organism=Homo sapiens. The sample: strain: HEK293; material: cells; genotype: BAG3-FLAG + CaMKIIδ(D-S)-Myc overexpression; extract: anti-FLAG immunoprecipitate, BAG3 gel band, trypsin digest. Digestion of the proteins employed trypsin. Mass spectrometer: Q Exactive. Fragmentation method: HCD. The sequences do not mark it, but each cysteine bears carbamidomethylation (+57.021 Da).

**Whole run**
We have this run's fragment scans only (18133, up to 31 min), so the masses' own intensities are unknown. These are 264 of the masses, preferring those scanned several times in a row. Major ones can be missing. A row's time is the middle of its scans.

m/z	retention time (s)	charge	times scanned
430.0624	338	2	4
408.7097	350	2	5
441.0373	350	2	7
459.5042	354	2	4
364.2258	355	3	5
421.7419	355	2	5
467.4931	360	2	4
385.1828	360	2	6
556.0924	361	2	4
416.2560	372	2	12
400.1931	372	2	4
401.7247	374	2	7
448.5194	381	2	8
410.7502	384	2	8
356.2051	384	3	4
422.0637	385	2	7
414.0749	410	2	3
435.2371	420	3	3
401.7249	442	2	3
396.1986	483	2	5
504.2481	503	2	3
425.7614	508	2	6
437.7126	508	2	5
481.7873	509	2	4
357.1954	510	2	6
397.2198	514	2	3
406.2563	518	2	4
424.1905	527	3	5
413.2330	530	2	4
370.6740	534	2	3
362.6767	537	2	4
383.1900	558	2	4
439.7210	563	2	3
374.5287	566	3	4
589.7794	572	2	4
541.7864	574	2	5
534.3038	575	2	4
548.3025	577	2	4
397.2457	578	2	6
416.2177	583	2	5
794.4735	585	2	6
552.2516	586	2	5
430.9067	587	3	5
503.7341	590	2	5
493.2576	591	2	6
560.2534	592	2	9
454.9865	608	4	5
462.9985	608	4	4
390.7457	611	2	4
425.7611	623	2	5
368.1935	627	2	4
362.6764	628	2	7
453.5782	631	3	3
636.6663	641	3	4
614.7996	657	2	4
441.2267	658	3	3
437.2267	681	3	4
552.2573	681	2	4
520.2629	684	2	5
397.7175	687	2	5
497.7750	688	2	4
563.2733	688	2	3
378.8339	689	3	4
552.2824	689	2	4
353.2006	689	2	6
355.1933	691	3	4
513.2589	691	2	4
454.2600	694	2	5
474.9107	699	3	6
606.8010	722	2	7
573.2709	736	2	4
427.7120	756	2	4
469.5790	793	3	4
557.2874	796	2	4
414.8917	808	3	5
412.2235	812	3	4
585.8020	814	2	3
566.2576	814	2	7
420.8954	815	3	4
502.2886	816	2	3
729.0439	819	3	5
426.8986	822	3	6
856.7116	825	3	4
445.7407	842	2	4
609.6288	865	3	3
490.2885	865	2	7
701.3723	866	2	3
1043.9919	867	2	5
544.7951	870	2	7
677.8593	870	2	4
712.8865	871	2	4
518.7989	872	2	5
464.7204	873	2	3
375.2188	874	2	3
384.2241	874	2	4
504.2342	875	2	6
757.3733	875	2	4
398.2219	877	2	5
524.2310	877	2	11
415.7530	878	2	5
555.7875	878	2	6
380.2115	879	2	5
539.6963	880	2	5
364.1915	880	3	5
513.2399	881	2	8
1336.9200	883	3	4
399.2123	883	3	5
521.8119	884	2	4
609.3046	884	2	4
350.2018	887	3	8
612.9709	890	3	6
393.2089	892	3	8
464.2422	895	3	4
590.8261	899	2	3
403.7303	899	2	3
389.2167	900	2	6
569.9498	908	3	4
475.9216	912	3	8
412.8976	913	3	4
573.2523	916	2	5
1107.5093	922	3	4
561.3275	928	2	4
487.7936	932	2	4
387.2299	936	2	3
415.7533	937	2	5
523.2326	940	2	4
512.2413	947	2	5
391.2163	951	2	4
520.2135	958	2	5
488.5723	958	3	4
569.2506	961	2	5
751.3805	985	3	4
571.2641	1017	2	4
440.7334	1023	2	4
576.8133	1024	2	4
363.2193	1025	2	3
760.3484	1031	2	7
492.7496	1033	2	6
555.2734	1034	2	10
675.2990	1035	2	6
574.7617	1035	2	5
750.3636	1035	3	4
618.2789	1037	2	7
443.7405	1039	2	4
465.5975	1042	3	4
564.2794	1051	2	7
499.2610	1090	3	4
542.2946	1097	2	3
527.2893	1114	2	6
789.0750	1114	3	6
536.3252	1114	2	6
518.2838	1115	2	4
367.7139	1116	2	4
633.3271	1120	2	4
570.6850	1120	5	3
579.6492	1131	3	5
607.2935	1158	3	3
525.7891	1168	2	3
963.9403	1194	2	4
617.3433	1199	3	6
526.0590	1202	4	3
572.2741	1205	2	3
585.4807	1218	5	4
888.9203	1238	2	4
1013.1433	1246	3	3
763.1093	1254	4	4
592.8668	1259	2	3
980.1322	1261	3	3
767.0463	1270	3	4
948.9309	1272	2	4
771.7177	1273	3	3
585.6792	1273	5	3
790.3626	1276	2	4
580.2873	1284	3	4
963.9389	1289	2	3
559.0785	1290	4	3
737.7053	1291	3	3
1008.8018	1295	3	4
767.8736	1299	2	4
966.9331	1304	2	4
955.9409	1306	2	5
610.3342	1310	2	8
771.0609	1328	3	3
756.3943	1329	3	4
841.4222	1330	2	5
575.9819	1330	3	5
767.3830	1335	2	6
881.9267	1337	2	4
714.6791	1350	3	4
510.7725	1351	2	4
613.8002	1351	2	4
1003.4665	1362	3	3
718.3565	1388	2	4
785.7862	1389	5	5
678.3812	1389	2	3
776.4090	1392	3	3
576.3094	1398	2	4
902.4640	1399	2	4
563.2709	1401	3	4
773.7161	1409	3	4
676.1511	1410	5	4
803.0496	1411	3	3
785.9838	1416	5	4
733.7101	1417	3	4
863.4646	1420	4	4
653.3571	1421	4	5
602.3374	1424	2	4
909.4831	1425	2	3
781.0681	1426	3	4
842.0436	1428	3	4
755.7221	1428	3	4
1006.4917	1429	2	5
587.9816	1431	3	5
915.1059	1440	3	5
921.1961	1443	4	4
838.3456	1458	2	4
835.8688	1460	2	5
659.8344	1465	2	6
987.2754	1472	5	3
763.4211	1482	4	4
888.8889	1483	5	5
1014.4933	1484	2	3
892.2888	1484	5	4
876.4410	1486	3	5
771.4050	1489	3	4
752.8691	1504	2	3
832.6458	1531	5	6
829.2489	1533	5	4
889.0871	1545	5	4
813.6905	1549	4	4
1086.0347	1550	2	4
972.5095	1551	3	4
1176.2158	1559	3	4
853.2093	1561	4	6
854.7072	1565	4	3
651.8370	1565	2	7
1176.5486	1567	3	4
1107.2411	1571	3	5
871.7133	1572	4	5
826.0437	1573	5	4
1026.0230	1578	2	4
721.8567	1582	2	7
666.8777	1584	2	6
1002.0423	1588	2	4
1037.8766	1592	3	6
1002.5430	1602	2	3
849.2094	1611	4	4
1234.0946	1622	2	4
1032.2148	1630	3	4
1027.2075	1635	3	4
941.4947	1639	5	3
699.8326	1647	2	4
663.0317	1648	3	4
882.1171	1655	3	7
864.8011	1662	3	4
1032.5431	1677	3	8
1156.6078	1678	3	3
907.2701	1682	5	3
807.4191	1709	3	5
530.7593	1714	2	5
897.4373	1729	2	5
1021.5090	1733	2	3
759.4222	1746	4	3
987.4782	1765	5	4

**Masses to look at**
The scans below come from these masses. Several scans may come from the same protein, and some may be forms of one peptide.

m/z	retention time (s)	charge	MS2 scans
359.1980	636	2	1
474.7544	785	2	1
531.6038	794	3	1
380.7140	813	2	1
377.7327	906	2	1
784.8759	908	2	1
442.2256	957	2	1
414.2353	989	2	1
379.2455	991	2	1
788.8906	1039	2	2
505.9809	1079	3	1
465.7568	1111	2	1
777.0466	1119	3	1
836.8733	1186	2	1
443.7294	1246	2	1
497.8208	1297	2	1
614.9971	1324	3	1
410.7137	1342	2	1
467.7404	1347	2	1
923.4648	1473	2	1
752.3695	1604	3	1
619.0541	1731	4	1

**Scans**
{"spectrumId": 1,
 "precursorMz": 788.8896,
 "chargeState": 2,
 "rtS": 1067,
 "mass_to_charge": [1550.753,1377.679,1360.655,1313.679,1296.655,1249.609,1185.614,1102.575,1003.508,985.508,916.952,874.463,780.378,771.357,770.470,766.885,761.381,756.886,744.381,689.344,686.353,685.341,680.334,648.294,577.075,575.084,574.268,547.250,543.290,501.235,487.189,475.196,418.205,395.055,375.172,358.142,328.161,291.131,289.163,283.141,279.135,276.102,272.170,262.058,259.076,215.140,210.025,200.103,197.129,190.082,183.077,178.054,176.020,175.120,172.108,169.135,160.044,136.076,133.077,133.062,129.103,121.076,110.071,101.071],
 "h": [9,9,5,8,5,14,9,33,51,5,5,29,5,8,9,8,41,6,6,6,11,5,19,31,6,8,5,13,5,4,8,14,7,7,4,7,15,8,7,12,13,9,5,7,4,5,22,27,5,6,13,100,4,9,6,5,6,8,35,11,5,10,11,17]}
Candidates:
#1 AQQM[+15.9949]VEILTEENR | 0.99
From: Angiomotin-like protein 1 (AMOTL1, Q8IY63)
Fragment annotation: imm Q 101.071 | a2 172.108 | y1 175.120 | b2-17 183.077 | internal LT-18 197.129 | b2 200.103 | internal LT 215.140 | internal QM[+15.9949] 276.102 | y2 289.163 | b3 328.161 | internal QM[+15.9949]V 375.172 | y3 418.205 | b4 475.196 | y4 547.250 | b5 574.268 | y5 648.294 | y11-18^2+ 680.334 | y11^2+ 689.344 | p-64^2+ 756.886 | y6 761.381 | p-17^2+ 780.378 | y7 874.463 | y8-18 985.508 | y8 1003.508 | y9 1102.575 | y10-64 1185.614 | y10 1249.609 | y11-64 1313.679 | y11-17 1360.655 | y11 1377.679

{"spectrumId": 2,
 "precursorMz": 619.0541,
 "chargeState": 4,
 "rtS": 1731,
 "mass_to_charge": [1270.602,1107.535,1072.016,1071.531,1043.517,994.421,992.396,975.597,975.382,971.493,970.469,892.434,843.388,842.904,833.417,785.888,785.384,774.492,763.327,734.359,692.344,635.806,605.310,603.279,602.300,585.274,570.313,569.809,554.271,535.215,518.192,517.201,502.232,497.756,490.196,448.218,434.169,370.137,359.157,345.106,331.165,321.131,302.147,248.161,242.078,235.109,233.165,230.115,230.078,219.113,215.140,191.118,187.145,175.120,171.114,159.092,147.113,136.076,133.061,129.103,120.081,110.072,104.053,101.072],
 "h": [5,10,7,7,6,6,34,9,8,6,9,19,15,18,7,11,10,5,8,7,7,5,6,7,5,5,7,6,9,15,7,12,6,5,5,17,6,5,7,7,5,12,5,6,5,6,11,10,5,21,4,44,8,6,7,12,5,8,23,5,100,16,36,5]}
Candidates:
#1 AFLGSDVVDWLYHHVEGFPER | 0.99
From: Segment polarity protein dishevelled homolog DVL-2 (DVL2, O14641)
Fragment annotation: imm H 110.072 | imm F 120.081 | imm Y 136.076 | imm W 159.092 | internal LG 171.114 | y1 175.120 | a2 191.118 | b2 219.113 | internal GSDV 359.157 | y9^2+ 554.271 | y5 605.310 | y10^2+ 635.806 | y11^2+ 692.344 | y6 734.359 | y12^2+ 785.384 | y12^2+ iso1 785.888 | y7 833.417 | y13^2+ 842.904 | y14^2+ 892.434 | y8 970.469 | y9 1107.535 | y10 1270.602

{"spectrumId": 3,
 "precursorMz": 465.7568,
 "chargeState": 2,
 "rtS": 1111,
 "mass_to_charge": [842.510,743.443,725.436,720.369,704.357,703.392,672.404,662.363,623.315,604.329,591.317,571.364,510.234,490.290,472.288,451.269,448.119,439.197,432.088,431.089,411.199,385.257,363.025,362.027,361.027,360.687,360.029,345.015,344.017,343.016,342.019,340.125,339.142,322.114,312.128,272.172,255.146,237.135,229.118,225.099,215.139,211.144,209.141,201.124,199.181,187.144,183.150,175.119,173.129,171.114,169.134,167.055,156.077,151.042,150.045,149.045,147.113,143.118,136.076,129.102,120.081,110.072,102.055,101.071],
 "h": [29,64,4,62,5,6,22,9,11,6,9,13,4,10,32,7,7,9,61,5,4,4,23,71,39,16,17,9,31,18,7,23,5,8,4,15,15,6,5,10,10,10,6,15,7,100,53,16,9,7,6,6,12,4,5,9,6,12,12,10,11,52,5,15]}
Candidates:
#1 PIPGDLYR | 0.40
From: Set1/Ash2 histone methyltransferase complex subunit ASH2 (ASH2L, Q9UBL3), if the peptide is right
Fragment annotation: imm Y 136.076 | y1 175.119 | a2 183.150 | b2 211.144 | y6^2+ 360.687 | y3 451.269 | y5 623.315 | y6 720.369

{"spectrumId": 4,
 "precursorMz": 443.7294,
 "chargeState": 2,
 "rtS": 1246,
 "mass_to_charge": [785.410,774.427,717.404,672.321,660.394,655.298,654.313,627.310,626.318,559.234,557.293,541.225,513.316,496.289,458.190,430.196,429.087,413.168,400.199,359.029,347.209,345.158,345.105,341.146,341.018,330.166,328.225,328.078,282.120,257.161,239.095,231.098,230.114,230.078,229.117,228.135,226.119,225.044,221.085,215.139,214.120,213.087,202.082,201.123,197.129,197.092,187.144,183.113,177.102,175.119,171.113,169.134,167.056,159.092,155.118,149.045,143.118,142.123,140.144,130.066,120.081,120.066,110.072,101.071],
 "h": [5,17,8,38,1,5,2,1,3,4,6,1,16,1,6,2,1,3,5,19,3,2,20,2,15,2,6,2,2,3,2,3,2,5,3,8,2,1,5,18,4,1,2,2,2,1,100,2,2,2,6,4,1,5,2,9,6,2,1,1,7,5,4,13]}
Candidates:
#1 NVTEDLVP | 0.30
From: ATP-dependent RNA helicase DDX51 (DDX51, Q8N8A6), if the peptide is right
Fragment annotation: b2-17 197.092 | y2-18 197.129 | b2 214.120 | y2 215.139 | y3 328.225 | b5-18 541.225 | b5 559.234 | b6-18 654.313 | b6-17 655.298 | b6 672.321

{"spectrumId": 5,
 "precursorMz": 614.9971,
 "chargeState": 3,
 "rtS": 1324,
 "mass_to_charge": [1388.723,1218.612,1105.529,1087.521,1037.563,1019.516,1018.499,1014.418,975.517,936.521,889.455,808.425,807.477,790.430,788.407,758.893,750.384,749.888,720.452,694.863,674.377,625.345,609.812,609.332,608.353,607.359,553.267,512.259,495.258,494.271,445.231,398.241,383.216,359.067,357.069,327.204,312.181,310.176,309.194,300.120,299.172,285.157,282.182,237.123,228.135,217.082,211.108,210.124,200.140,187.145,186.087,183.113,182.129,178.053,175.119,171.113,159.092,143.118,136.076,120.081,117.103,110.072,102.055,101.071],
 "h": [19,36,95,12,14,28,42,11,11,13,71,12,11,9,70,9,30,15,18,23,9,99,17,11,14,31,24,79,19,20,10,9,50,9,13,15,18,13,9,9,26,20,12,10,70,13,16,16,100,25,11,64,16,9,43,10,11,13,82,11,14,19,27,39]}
Candidates:
#1 QVVQGLLSETYLEAHR | 0.99
From: DNA replication licensing factor MCM7 (MCM7, P33993)
Fragment annotation: a1 101.071 | imm E 102.055 | imm H 110.072 | imm Y 136.076 | internal GL-28 143.118 | internal GL 171.113 | y1 175.119 | internal QG 186.087 | a2 200.140 | b2-18 210.124 | b2-17 211.108 | internal SE 217.082 | b2 228.135 | internal VQG 285.157 | internal QGL 299.172 | b3-18 309.194 | b3-17 310.176 | y2 312.181 | b3 327.204 | y3 383.216 | internal VQGL 398.241 | y7^2+ 445.231 | b5-18 494.271 | b5-17 495.258 | y4 512.259 | y9^2+ 553.267 | b6-18 607.359 | y10^2+ 609.812 | y5 625.345 | y12^2+ 694.863 | y13-18^2+ 749.888 | y13-17^2+ 750.384 | y13^2+ 758.893 | y6 788.407 | b8-18 807.477 | y14^2+ 808.425 | y7 889.455 | b9-18 936.521 | y8 1018.499 | b10-18 1037.563 | y9-18 1087.521 | y9 1105.529 | y10 1218.612 | y12 1388.723

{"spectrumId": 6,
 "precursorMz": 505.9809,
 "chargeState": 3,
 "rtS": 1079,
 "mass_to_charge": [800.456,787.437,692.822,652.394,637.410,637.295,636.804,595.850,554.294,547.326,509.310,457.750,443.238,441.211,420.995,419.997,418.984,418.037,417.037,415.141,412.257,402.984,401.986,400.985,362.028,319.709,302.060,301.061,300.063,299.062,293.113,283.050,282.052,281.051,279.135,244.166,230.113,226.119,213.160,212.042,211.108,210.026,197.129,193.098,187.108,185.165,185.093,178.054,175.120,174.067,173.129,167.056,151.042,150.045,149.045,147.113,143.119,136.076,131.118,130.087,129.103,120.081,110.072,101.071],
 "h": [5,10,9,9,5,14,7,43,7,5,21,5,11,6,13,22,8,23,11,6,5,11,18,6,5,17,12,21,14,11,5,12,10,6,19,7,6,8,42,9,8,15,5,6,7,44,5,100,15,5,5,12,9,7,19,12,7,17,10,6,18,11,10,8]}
Candidates:
#1 VLIPSQQIKPPPAK | 0.99
From: Protein PALS1 (PALS1, Q8N3R9)
Fragment annotation: imm Q 101.071 | y1-18 129.103 | y1-17 130.087 | y1 147.113 | a2 185.165 | b2 213.160 | y4 412.257 | internal PSQQ 441.211 | y5 509.310 | y10^2+ 547.326 | internal PSQQI 554.294 | y11^2+ 595.850 | y6 637.410 | y12^2+ 652.394

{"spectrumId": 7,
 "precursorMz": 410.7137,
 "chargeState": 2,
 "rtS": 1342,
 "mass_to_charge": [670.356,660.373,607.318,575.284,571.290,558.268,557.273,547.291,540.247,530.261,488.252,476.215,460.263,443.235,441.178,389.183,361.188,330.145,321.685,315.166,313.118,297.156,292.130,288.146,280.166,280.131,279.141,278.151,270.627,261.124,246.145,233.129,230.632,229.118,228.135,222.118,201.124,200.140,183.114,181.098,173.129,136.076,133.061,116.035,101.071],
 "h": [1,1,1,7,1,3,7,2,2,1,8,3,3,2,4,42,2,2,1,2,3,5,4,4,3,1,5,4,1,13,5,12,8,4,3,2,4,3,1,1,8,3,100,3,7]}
Candidates:
#1 DIQAFLN | 0.80
From: N-acetylglutamate synthase, mitochondrial (NAGS, Q8N159), if the peptide is right
Fragment annotation: imm Q 101.071 | y1-17 116.035 | y1 133.061 | a2 201.124 | y2-18 228.135 | b2 229.118 | y2 246.145 | a5 547.291 | b5-18 557.273 | b5 575.284 | b6-18 670.356

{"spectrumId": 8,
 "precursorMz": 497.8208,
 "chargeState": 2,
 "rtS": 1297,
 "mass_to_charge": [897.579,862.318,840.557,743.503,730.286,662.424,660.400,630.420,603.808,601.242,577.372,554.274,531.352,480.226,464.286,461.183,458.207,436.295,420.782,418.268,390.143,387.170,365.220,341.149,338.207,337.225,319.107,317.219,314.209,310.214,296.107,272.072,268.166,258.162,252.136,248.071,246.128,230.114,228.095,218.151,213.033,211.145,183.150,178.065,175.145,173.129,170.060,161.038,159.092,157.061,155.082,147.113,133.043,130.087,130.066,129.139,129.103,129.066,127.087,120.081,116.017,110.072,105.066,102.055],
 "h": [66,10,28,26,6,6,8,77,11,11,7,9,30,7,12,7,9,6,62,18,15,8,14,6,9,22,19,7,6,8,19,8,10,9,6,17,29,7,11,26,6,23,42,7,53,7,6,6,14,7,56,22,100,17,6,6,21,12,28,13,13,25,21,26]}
Candidates:
#1 PGPIVLTVAK | 0.99
From: Segment polarity protein dishevelled homolog DVL-2 (DVL2, O14641)
Fragment annotation: a2 127.087 | y1-18 129.103 | y1-17 130.087 | y1 147.113 | b2 155.082 | internal PI-28 183.150 | internal PI 211.145 | y2 218.151 | b3 252.136 | internal GPI 268.166 | internal PIV 310.214 | internal VLT 314.209 | y3 317.219 | a4 337.225 | b4 365.220 | y4 418.268 | y8^2+ 420.782 | a5 436.295 | b5 464.286 | y5 531.352 | b6 577.372 | y6 630.420 | y7 743.503 | y8 840.557 | y9 897.579

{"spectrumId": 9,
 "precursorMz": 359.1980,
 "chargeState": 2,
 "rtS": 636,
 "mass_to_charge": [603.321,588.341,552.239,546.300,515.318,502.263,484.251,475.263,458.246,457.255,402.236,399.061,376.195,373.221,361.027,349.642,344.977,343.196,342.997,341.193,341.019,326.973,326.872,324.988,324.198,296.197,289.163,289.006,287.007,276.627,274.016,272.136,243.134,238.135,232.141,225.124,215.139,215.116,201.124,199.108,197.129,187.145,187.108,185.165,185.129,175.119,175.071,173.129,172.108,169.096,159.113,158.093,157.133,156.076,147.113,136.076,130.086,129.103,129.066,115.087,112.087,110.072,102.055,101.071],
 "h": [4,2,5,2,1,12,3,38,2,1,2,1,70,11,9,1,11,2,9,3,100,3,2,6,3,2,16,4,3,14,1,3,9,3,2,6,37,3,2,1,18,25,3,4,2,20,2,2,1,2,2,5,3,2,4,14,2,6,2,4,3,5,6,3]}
Candidates:
#1 ELVSGGR | 0.99
From: DNA replication licensing factor MCM7 (MCM7, P33993)
Fragment annotation: a1 102.055 | imm R-17 112.087 | y1-17 158.093 | internal VS-28 159.113 | internal VS-18 169.096 | y1 175.119 | internal VS 187.108 | y2-17 215.116 | a2 215.139 | b2-18 225.124 | y2 232.141 | y5^2+ 238.135 | b2 243.134 | y3-17 272.136 | y3 289.163 | y4 376.195 | y5-18 457.255 | y5 475.263

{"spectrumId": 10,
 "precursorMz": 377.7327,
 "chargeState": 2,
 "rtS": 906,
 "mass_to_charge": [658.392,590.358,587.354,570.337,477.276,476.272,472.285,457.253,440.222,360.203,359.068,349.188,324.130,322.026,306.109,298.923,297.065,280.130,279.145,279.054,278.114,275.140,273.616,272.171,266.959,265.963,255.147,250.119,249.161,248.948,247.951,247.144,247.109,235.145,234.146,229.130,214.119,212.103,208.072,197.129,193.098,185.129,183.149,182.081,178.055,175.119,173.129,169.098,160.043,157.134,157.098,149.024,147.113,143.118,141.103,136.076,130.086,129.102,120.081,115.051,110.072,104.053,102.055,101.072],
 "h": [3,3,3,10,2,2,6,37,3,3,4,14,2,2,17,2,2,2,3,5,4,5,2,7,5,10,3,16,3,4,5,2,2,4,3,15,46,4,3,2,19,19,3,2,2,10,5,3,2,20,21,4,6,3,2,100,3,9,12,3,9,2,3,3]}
Candidates:
#1 ALLPANR | 0.75
#2 ALLQPGR | 0.10
The fragments do not clearly separate these candidates.
From: RNA polymerase II-associated protein 3 (RPAP3, Q9H6T3), if the peptide is right
Fragment annotation, assuming the first: a2 157.134 | y1 175.119 | b2 185.129 | y4^2+ 229.130 | y3 360.203 | y4-17 440.222 | y4 457.253 | y5 570.337

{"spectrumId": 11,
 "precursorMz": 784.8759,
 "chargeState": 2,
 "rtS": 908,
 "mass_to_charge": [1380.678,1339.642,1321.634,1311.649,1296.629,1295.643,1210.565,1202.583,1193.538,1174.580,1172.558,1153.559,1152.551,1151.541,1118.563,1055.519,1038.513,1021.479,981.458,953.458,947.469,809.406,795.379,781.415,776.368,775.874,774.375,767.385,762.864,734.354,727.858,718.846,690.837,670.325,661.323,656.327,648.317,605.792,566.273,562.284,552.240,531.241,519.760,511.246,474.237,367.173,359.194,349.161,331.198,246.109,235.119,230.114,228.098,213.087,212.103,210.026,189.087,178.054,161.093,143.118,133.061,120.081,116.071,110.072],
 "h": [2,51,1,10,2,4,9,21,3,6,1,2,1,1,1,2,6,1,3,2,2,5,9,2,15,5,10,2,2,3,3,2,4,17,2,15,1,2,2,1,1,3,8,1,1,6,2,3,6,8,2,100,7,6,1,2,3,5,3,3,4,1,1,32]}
Candidates:
#1 TSGIGDSRPPSFHPN | 0.99
From: Segment polarity protein dishevelled homolog DVL-2 (DVL2, O14641)
Fragment annotation: imm H 110.072 | imm F 120.081 | y1 133.061 | a2 161.093 | b2 189.087 | y2-18 212.103 | y2-17 213.087 | b3-18 228.098 | y2 230.114 | internal HP 235.119 | b3 246.109 | a4 331.198 | y3-18 349.161 | b4 359.194 | y3 367.173 | y9-17^2+ 511.246 | y9^2+ 519.760 | b6 531.241 | internal PPSFH 566.273 | b13-18^2+ 661.323 | b13^2+ 670.325 | y13^2+ 690.837 | b14^2+ 718.846 | y14^2+ 734.354 | b8 774.375 | p-18^2+ 775.874 | p-17^2+ 776.368 | y7 795.379 | y9-17 1021.479 | y9 1038.513 | b11 1055.519 | a12 1174.580 | y11-17 1193.538 | b12 1202.583 | y11 1210.565 | a13 1311.649 | b13-18 1321.634 | b13 1339.642 | y13 1380.678

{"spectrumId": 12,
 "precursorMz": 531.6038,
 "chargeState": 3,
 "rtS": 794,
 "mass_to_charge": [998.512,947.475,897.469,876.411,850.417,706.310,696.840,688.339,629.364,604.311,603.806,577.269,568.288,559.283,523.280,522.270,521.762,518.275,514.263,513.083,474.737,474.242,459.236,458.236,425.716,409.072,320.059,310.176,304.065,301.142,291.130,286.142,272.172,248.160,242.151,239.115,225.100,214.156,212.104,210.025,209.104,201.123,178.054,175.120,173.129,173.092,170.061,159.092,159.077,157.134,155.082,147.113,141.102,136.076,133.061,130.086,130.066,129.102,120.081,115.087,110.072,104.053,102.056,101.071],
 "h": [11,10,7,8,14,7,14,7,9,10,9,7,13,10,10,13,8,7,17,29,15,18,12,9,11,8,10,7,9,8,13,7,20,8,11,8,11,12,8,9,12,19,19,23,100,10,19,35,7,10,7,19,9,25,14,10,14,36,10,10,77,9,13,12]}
Candidates:
#1 SLWAHTELHHAYK | 0.99
From: Plakophilin-2 (PKP2, Q99959)
Fragment annotation: imm E 102.056 | imm H 110.072 | y1-18 129.102 | y1-17 130.086 | imm Y 136.076 | y1 147.113 | imm W 159.092 | a2 173.129 | b2 201.123 | y2 310.176 | b4 458.236 | y4 518.275 | y9-18^2+ 559.283 | y9^2+ 568.288 | y10^2+ 603.806 | y10^2+ iso1 604.311 | y11-17^2+ 688.339 | y11^2+ 696.840 | y7 897.469 | y8 998.512

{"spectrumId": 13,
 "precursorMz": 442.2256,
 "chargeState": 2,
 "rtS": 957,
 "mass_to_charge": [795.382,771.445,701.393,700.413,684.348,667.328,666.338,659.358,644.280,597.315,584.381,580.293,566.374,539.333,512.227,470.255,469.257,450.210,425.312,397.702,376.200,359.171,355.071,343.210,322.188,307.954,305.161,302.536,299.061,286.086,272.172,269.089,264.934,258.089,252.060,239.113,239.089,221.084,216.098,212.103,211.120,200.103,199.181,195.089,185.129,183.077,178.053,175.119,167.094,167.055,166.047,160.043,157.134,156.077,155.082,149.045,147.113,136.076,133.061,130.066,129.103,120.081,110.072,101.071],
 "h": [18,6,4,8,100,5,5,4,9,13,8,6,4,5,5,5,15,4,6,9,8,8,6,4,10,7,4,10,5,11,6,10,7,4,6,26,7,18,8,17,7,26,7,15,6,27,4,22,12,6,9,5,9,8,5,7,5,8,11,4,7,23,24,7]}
Candidates:
#1 AQSQFFR | 0.99
From: Angiomotin-like protein 1 (AMOTL1, Q8IY63)
Fragment annotation: imm Q 101.071 | imm F 120.081 | y1 175.119 | b2-17 183.077 | b2 200.103 | internal QS 216.098 | y2-17 305.161 | y2 322.188 | y6-18^2+ 397.702 | y3 469.257 | y4-17 580.293 | y4 597.315 | y5-18 666.338 | y5-17 667.328 | y5 684.348 | y6-17 795.382

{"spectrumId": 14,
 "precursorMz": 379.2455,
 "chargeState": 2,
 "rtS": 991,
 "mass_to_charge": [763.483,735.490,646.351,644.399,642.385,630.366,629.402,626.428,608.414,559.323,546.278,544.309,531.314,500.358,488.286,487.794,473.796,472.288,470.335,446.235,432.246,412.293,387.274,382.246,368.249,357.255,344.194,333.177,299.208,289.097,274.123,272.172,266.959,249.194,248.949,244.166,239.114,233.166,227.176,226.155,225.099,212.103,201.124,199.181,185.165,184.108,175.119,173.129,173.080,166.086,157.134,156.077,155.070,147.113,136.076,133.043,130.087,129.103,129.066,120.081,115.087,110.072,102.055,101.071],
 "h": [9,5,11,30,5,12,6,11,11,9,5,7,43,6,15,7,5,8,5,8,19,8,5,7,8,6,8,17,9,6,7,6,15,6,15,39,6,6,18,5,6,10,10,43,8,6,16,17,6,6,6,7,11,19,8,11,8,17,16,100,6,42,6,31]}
Candidates:
#1 ILVVGEK | 0.99
From: Threonine--tRNA ligase 1, cytoplasmic (TARS1, P26639) (or a close relative)
Fragment annotation: imm E 102.055 | y1-18 129.103 | y1-17 130.087 | y1 147.113 | a2 199.181 | b2 227.176 | y3 333.177 | y4 432.246 | y5 531.314 | y6 644.399

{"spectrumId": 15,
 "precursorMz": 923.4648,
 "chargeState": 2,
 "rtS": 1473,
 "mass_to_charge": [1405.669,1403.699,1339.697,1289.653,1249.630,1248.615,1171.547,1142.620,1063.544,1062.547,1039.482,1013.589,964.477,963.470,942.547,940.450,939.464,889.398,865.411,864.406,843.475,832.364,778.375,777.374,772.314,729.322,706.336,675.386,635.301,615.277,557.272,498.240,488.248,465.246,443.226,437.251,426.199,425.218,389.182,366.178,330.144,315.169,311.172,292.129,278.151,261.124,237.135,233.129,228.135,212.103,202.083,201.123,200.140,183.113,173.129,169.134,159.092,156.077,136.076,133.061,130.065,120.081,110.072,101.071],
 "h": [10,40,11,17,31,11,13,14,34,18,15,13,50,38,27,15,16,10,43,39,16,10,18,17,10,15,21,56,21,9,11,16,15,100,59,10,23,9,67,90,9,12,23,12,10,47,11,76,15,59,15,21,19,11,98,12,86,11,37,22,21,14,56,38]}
Candidates:
#1 DLHVPIPAVAEM[+15.9949]NPNVN | 0.99
Fragment annotation: imm H 110.072 | y1 133.061 | a2 201.123 | internal PNV 311.172 | b3 366.178 | y4-18 425.218 | y4-17 426.199 | a4 437.251 | y4 443.226 | b4 465.246 | y5 557.272 | b6 675.386 | b8 843.475 | b9 942.547 | b10 1013.589 | b11 1142.620 | y11 1171.547 | b12 1289.653 | b13-64 1339.697 | b13 1403.699

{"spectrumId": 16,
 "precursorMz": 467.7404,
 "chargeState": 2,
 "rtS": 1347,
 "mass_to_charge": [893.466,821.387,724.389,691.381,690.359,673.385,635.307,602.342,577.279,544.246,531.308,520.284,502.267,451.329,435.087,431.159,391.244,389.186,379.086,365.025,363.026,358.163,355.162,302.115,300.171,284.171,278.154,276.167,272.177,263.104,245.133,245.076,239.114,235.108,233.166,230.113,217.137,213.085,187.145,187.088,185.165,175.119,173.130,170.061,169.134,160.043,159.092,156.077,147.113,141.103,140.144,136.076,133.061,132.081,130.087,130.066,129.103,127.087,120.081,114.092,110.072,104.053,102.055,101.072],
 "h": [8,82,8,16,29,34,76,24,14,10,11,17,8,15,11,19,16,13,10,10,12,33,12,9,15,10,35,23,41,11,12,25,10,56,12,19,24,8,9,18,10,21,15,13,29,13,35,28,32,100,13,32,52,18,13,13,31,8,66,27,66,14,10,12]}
Candidates:
#1 LWDELMK | 0.99
From: Leucine-rich repeat-containing protein 41 (LRRC41, Q15345)
Fragment annotation: imm E 102.055 | imm M 104.053 | y1-18 129.103 | y1-17 130.087 | y1 147.113 | imm W 159.092 | a2 272.177 | y2 278.154 | b2 300.171 | internal DEL 358.163 | y3 391.244 | internal WDE 431.159 | y4-18 502.267 | y4 520.284 | b4 544.246 | y5 635.307 | y6 821.387

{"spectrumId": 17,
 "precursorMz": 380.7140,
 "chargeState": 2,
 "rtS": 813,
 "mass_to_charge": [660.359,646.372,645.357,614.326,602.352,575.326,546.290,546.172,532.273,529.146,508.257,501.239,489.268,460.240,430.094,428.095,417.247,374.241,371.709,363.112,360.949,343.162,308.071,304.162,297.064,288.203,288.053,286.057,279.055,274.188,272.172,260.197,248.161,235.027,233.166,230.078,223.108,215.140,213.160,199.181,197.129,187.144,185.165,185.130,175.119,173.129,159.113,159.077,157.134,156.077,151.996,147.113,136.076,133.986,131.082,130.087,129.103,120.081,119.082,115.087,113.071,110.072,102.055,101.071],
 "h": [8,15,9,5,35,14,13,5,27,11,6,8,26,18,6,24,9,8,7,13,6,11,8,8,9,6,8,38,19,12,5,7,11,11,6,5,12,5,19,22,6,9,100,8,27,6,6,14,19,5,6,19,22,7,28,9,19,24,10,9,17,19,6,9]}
Candidates:
#1 GTLDNLK | 0.95
From: Protein ecdysoneless homolog (ECD, O95905)
Fragment annotation: y1-18 129.103 | y1-17 130.087 | a2 131.082 | y1 147.113 | b2 159.077 | y2 260.197 | p-18^2+ 371.709 | y3 374.241 | y4 489.268 | y5 602.352

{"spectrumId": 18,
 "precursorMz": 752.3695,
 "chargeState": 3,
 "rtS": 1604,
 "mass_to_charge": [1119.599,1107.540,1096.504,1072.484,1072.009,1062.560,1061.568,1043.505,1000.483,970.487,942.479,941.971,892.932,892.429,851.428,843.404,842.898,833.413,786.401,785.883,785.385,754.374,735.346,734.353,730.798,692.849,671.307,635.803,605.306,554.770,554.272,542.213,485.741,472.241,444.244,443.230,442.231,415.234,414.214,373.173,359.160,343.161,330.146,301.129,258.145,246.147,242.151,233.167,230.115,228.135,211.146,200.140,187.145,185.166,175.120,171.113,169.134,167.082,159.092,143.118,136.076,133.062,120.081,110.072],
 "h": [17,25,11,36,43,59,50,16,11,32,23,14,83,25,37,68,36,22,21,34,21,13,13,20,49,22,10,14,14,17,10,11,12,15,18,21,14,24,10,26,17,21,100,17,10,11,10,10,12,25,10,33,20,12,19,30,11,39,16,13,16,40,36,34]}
Against scan 2, this peptide measures about 218.10 Da lighter. The peaks in common include scan 2's y6, y7, y9, y9^2+, y10^2+, y12^2+, y13^2+ and y14^2+.
Candidates:
#1 LGSDVVDWLYHHVEGFPER | 0.99
From: Segment polarity protein dishevelled homolog DVL-2 (DVL2, O14641)
Fragment annotation: imm H 110.072 | imm F 120.081 | imm Y 136.076 | a2 143.118 | imm W 159.092 | b2 171.113 | y1 175.120 | b3 258.145 | y6-17^2+ 359.160 | b4 373.173 | internal LYH 414.214 | a5 444.244 | b5 472.241 | y8^2+ 485.741 | y9^2+ 554.272 | y5 605.306 | y10^2+ 635.803 | y6 734.353 | y12^2+ 785.385 | y12^2+ iso1 785.883 | y7 833.413 | y13^2+ 842.898 | y13^2+ iso1 843.404 | y14^2+ 892.429 | y15^2+ 941.971 | y15^2+ iso1 942.479 | y9 1107.540

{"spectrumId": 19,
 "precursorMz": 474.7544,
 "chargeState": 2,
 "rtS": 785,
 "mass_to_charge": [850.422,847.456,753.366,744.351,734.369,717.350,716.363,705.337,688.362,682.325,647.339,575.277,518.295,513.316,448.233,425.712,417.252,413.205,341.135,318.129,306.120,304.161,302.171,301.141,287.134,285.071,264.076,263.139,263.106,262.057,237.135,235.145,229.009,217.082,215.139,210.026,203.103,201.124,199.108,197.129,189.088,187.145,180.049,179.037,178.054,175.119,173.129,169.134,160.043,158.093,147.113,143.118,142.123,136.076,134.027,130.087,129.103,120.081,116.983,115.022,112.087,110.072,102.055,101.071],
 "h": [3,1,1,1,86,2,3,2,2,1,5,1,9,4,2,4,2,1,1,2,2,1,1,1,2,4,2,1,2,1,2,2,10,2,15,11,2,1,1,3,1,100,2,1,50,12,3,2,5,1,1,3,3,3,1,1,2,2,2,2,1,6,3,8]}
Candidates:
#1 TISETIER | 0.99
From: Threonine--tRNA ligase 1, cytoplasmic (TARS1, P26639)
Fragment annotation: imm E 102.055 | imm R-17 112.087 | y1-17 158.093 | internal IS-28 173.129 | y1 175.119 | a2 187.145 | internal SE-28 189.088 | b2-18 197.129 | internal IS 201.124 | b2 215.139 | internal SE 217.082 | y2-17 287.134 | b3 302.171 | y2 304.161 | internal SET 318.129 | b4-18 413.205 | y4 518.295 | y5 647.339 | y6-18 716.363 | y6-17 717.350 | y6 734.369 | y7 847.456

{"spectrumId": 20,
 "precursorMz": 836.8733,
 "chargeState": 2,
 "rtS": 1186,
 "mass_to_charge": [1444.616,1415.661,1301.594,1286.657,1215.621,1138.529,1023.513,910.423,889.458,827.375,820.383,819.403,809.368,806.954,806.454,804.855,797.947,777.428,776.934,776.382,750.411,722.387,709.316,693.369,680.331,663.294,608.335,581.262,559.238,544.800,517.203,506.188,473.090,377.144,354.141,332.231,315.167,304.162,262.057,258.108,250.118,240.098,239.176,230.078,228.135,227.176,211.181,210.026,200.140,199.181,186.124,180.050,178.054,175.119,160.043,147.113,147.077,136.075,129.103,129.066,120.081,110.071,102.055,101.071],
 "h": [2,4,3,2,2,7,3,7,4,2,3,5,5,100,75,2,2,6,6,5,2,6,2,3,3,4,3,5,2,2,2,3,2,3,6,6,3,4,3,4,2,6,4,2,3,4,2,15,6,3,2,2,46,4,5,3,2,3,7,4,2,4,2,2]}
Candidates:
#1 EQNYDLTEVSESMK | 0.90
From: Protein ecdysoneless homolog (ECD, O95905)
Fragment annotation: imm Q 101.071 | a1 102.055 | y1-18 129.103 | imm Y 136.075 | y1 147.113 | b2-18 240.098 | b2 258.108 | b3-18 354.141 | b4-18 517.203 | y5 581.262 | y6-17 663.294 | y6 680.331 | y7 809.368 | y8 910.423 | y9 1023.513 | y10 1138.529 | y11 1301.594

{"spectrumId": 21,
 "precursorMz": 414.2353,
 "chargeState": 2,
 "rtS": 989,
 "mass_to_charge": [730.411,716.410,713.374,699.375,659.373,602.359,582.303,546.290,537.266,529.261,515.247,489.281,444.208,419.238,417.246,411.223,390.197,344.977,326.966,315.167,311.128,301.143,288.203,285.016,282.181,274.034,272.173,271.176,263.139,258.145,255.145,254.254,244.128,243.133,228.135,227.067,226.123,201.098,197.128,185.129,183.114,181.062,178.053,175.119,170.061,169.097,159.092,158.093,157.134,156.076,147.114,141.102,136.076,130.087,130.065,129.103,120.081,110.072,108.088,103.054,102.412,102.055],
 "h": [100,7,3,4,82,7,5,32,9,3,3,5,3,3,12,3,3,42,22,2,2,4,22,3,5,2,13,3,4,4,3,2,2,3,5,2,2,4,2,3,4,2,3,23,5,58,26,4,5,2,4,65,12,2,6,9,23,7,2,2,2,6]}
Candidates:
#1 PALEELR | 0.99
From: 26S proteasome non-ATPase regulatory subunit 2 (PSMD2, Q13200)
Fragment annotation: imm E 102.055 | a2 141.102 | internal AL-28 157.134 | y1-17 158.093 | b2 169.097 | y1 175.119 | internal AL 185.129 | internal LE 243.133 | y2-17 271.176 | b3 282.181 | y2 288.203 | b4 411.223 | y3 417.246 | y4-17 529.261 | y4 546.290 | y5 659.373 | y6 730.411

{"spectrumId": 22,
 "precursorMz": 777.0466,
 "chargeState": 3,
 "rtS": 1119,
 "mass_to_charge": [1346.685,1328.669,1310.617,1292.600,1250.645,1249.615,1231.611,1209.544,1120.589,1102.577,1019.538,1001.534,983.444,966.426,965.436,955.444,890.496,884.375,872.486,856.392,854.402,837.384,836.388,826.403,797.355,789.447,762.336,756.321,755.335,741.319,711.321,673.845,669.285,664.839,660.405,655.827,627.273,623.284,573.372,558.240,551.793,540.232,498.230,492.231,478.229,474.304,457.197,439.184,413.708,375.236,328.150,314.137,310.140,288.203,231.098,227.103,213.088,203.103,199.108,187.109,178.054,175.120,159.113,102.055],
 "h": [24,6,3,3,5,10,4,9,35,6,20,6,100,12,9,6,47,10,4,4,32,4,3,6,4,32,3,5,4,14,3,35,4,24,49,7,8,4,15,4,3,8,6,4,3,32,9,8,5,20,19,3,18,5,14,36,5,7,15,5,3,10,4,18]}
Candidates:
#1 VSSSHENLEPETETESVVSLR | 0.99
From: Segment polarity protein dishevelled homolog DVL-2 (DVL2, O14641)
Fragment annotation: imm E 102.055 | a2 159.113 | y1 175.120 | b2 187.109 | internal EP-28 199.108 | internal ET-28 203.103 | internal ET-18 213.088 | internal EP 227.103 | internal ET 231.098 | y2 288.203 | internal PET-18 310.140 | b6^2+ 314.137 | internal PET 328.150 | y3 375.236 | internal EPET 457.197 | y4 474.304 | b9^2+ 492.231 | b5 498.230 | y10-18^2+ 551.793 | internal PETET 558.240 | y5 573.372 | b6 627.273 | y6 660.405 | y12-18^2+ 664.839 | y12^2+ 673.845 | b13-18^2+ 711.321 | b7 741.319 | b14-17^2+ 762.336 | y7 789.447 | a8 826.403 | b8-18 836.388 | b8-17 837.384 | b8 854.402 | y8-18 872.486 | y8 890.496 | a9 955.444 | b9-18 965.436 | b9-17 966.426 | b9 983.444 | y9-18 1001.534 | y9 1019.538 | y10-18 1102.577 | y10 1120.589 | b11 1209.544 | y11-18 1231.611 | y11 1249.615 | y12-18 1328.669 | y12 1346.685

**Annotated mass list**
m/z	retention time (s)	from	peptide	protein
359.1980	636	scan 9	ELVSGGR	MCM7
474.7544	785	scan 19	TISETIER	TARS1
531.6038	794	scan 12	SLWAHTELHHAYK	PKP2
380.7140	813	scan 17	GTLDNLK	ECD
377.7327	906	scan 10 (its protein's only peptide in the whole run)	ALLPANR (uncertain)	RPAP3, if the peptide is right (rests on one peptide)
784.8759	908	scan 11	TSGIGDSRPPSFHPN	DVL2
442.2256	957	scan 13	AQSQFFR	AMOTL1
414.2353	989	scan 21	PALEELR	PSMD2
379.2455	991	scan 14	ILVVGEK	TARS1 (or a close relative)
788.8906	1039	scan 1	AQQM[+15.9949]VEILTEENR	AMOTL1
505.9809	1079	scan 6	VLIPSQQIKPPPAK	PALS1
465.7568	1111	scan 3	PIPGDLYR (only a guess)	ASH2L, if the peptide is right
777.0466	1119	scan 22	VSSSHENLEPETETESVVSLR	DVL2
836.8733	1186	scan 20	EQNYDLTEVSESMK	ECD
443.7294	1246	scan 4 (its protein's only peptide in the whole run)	NVTEDLVP (only a guess)	DDX51, if the peptide is right (rests on one peptide)
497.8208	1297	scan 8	PGPIVLTVAK	DVL2
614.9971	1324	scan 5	QVVQGLLSETYLEAHR	MCM7
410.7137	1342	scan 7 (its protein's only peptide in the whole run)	DIQAFLN (uncertain)	NAGS, if the peptide is right (rests on one peptide)
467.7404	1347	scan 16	LWDELMK	LRRC41
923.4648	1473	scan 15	DLHVPIPAVAEM[+15.9949]NPNVN	-
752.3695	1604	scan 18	LGSDVVDWLYHHVEGFPER	DVL2
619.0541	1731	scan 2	AFLGSDVVDWLYHHVEGFPER	DVL2

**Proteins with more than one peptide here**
- Scans 1 and 13: 2 peptides of Angiomotin-like protein 1 (AMOTL1, Q8IY63). These scans cover residues 196-202 and 441-453 of its 956 residues.
- Scans 2, 8, 11, 18 and 22: 5 peptides of Segment polarity protein dishevelled homolog DVL-2 (DVL2, O14641). These scans cover residues 125-160, 344-353 and 452-472 of its 736 residues.
- Scans 5 and 9: 2 peptides of DNA replication licensing factor MCM7 (MCM7, P33993). These scans cover residues 287-302 and 667-673 of its 719 residues.
- Scans 14 and 19: 2 peptides of Threonine--tRNA ligase 1, cytoplasmic (TARS1, P26639). These scans cover residues 673-679 and 700-707 of its 723 residues. 1 of the peptides could also come from a close relative.
- Scans 17 and 20: 2 peptides of Protein ecdysoneless homolog (ECD, O95905). These scans cover residues 445-458 and 537-543 of its 644 residues.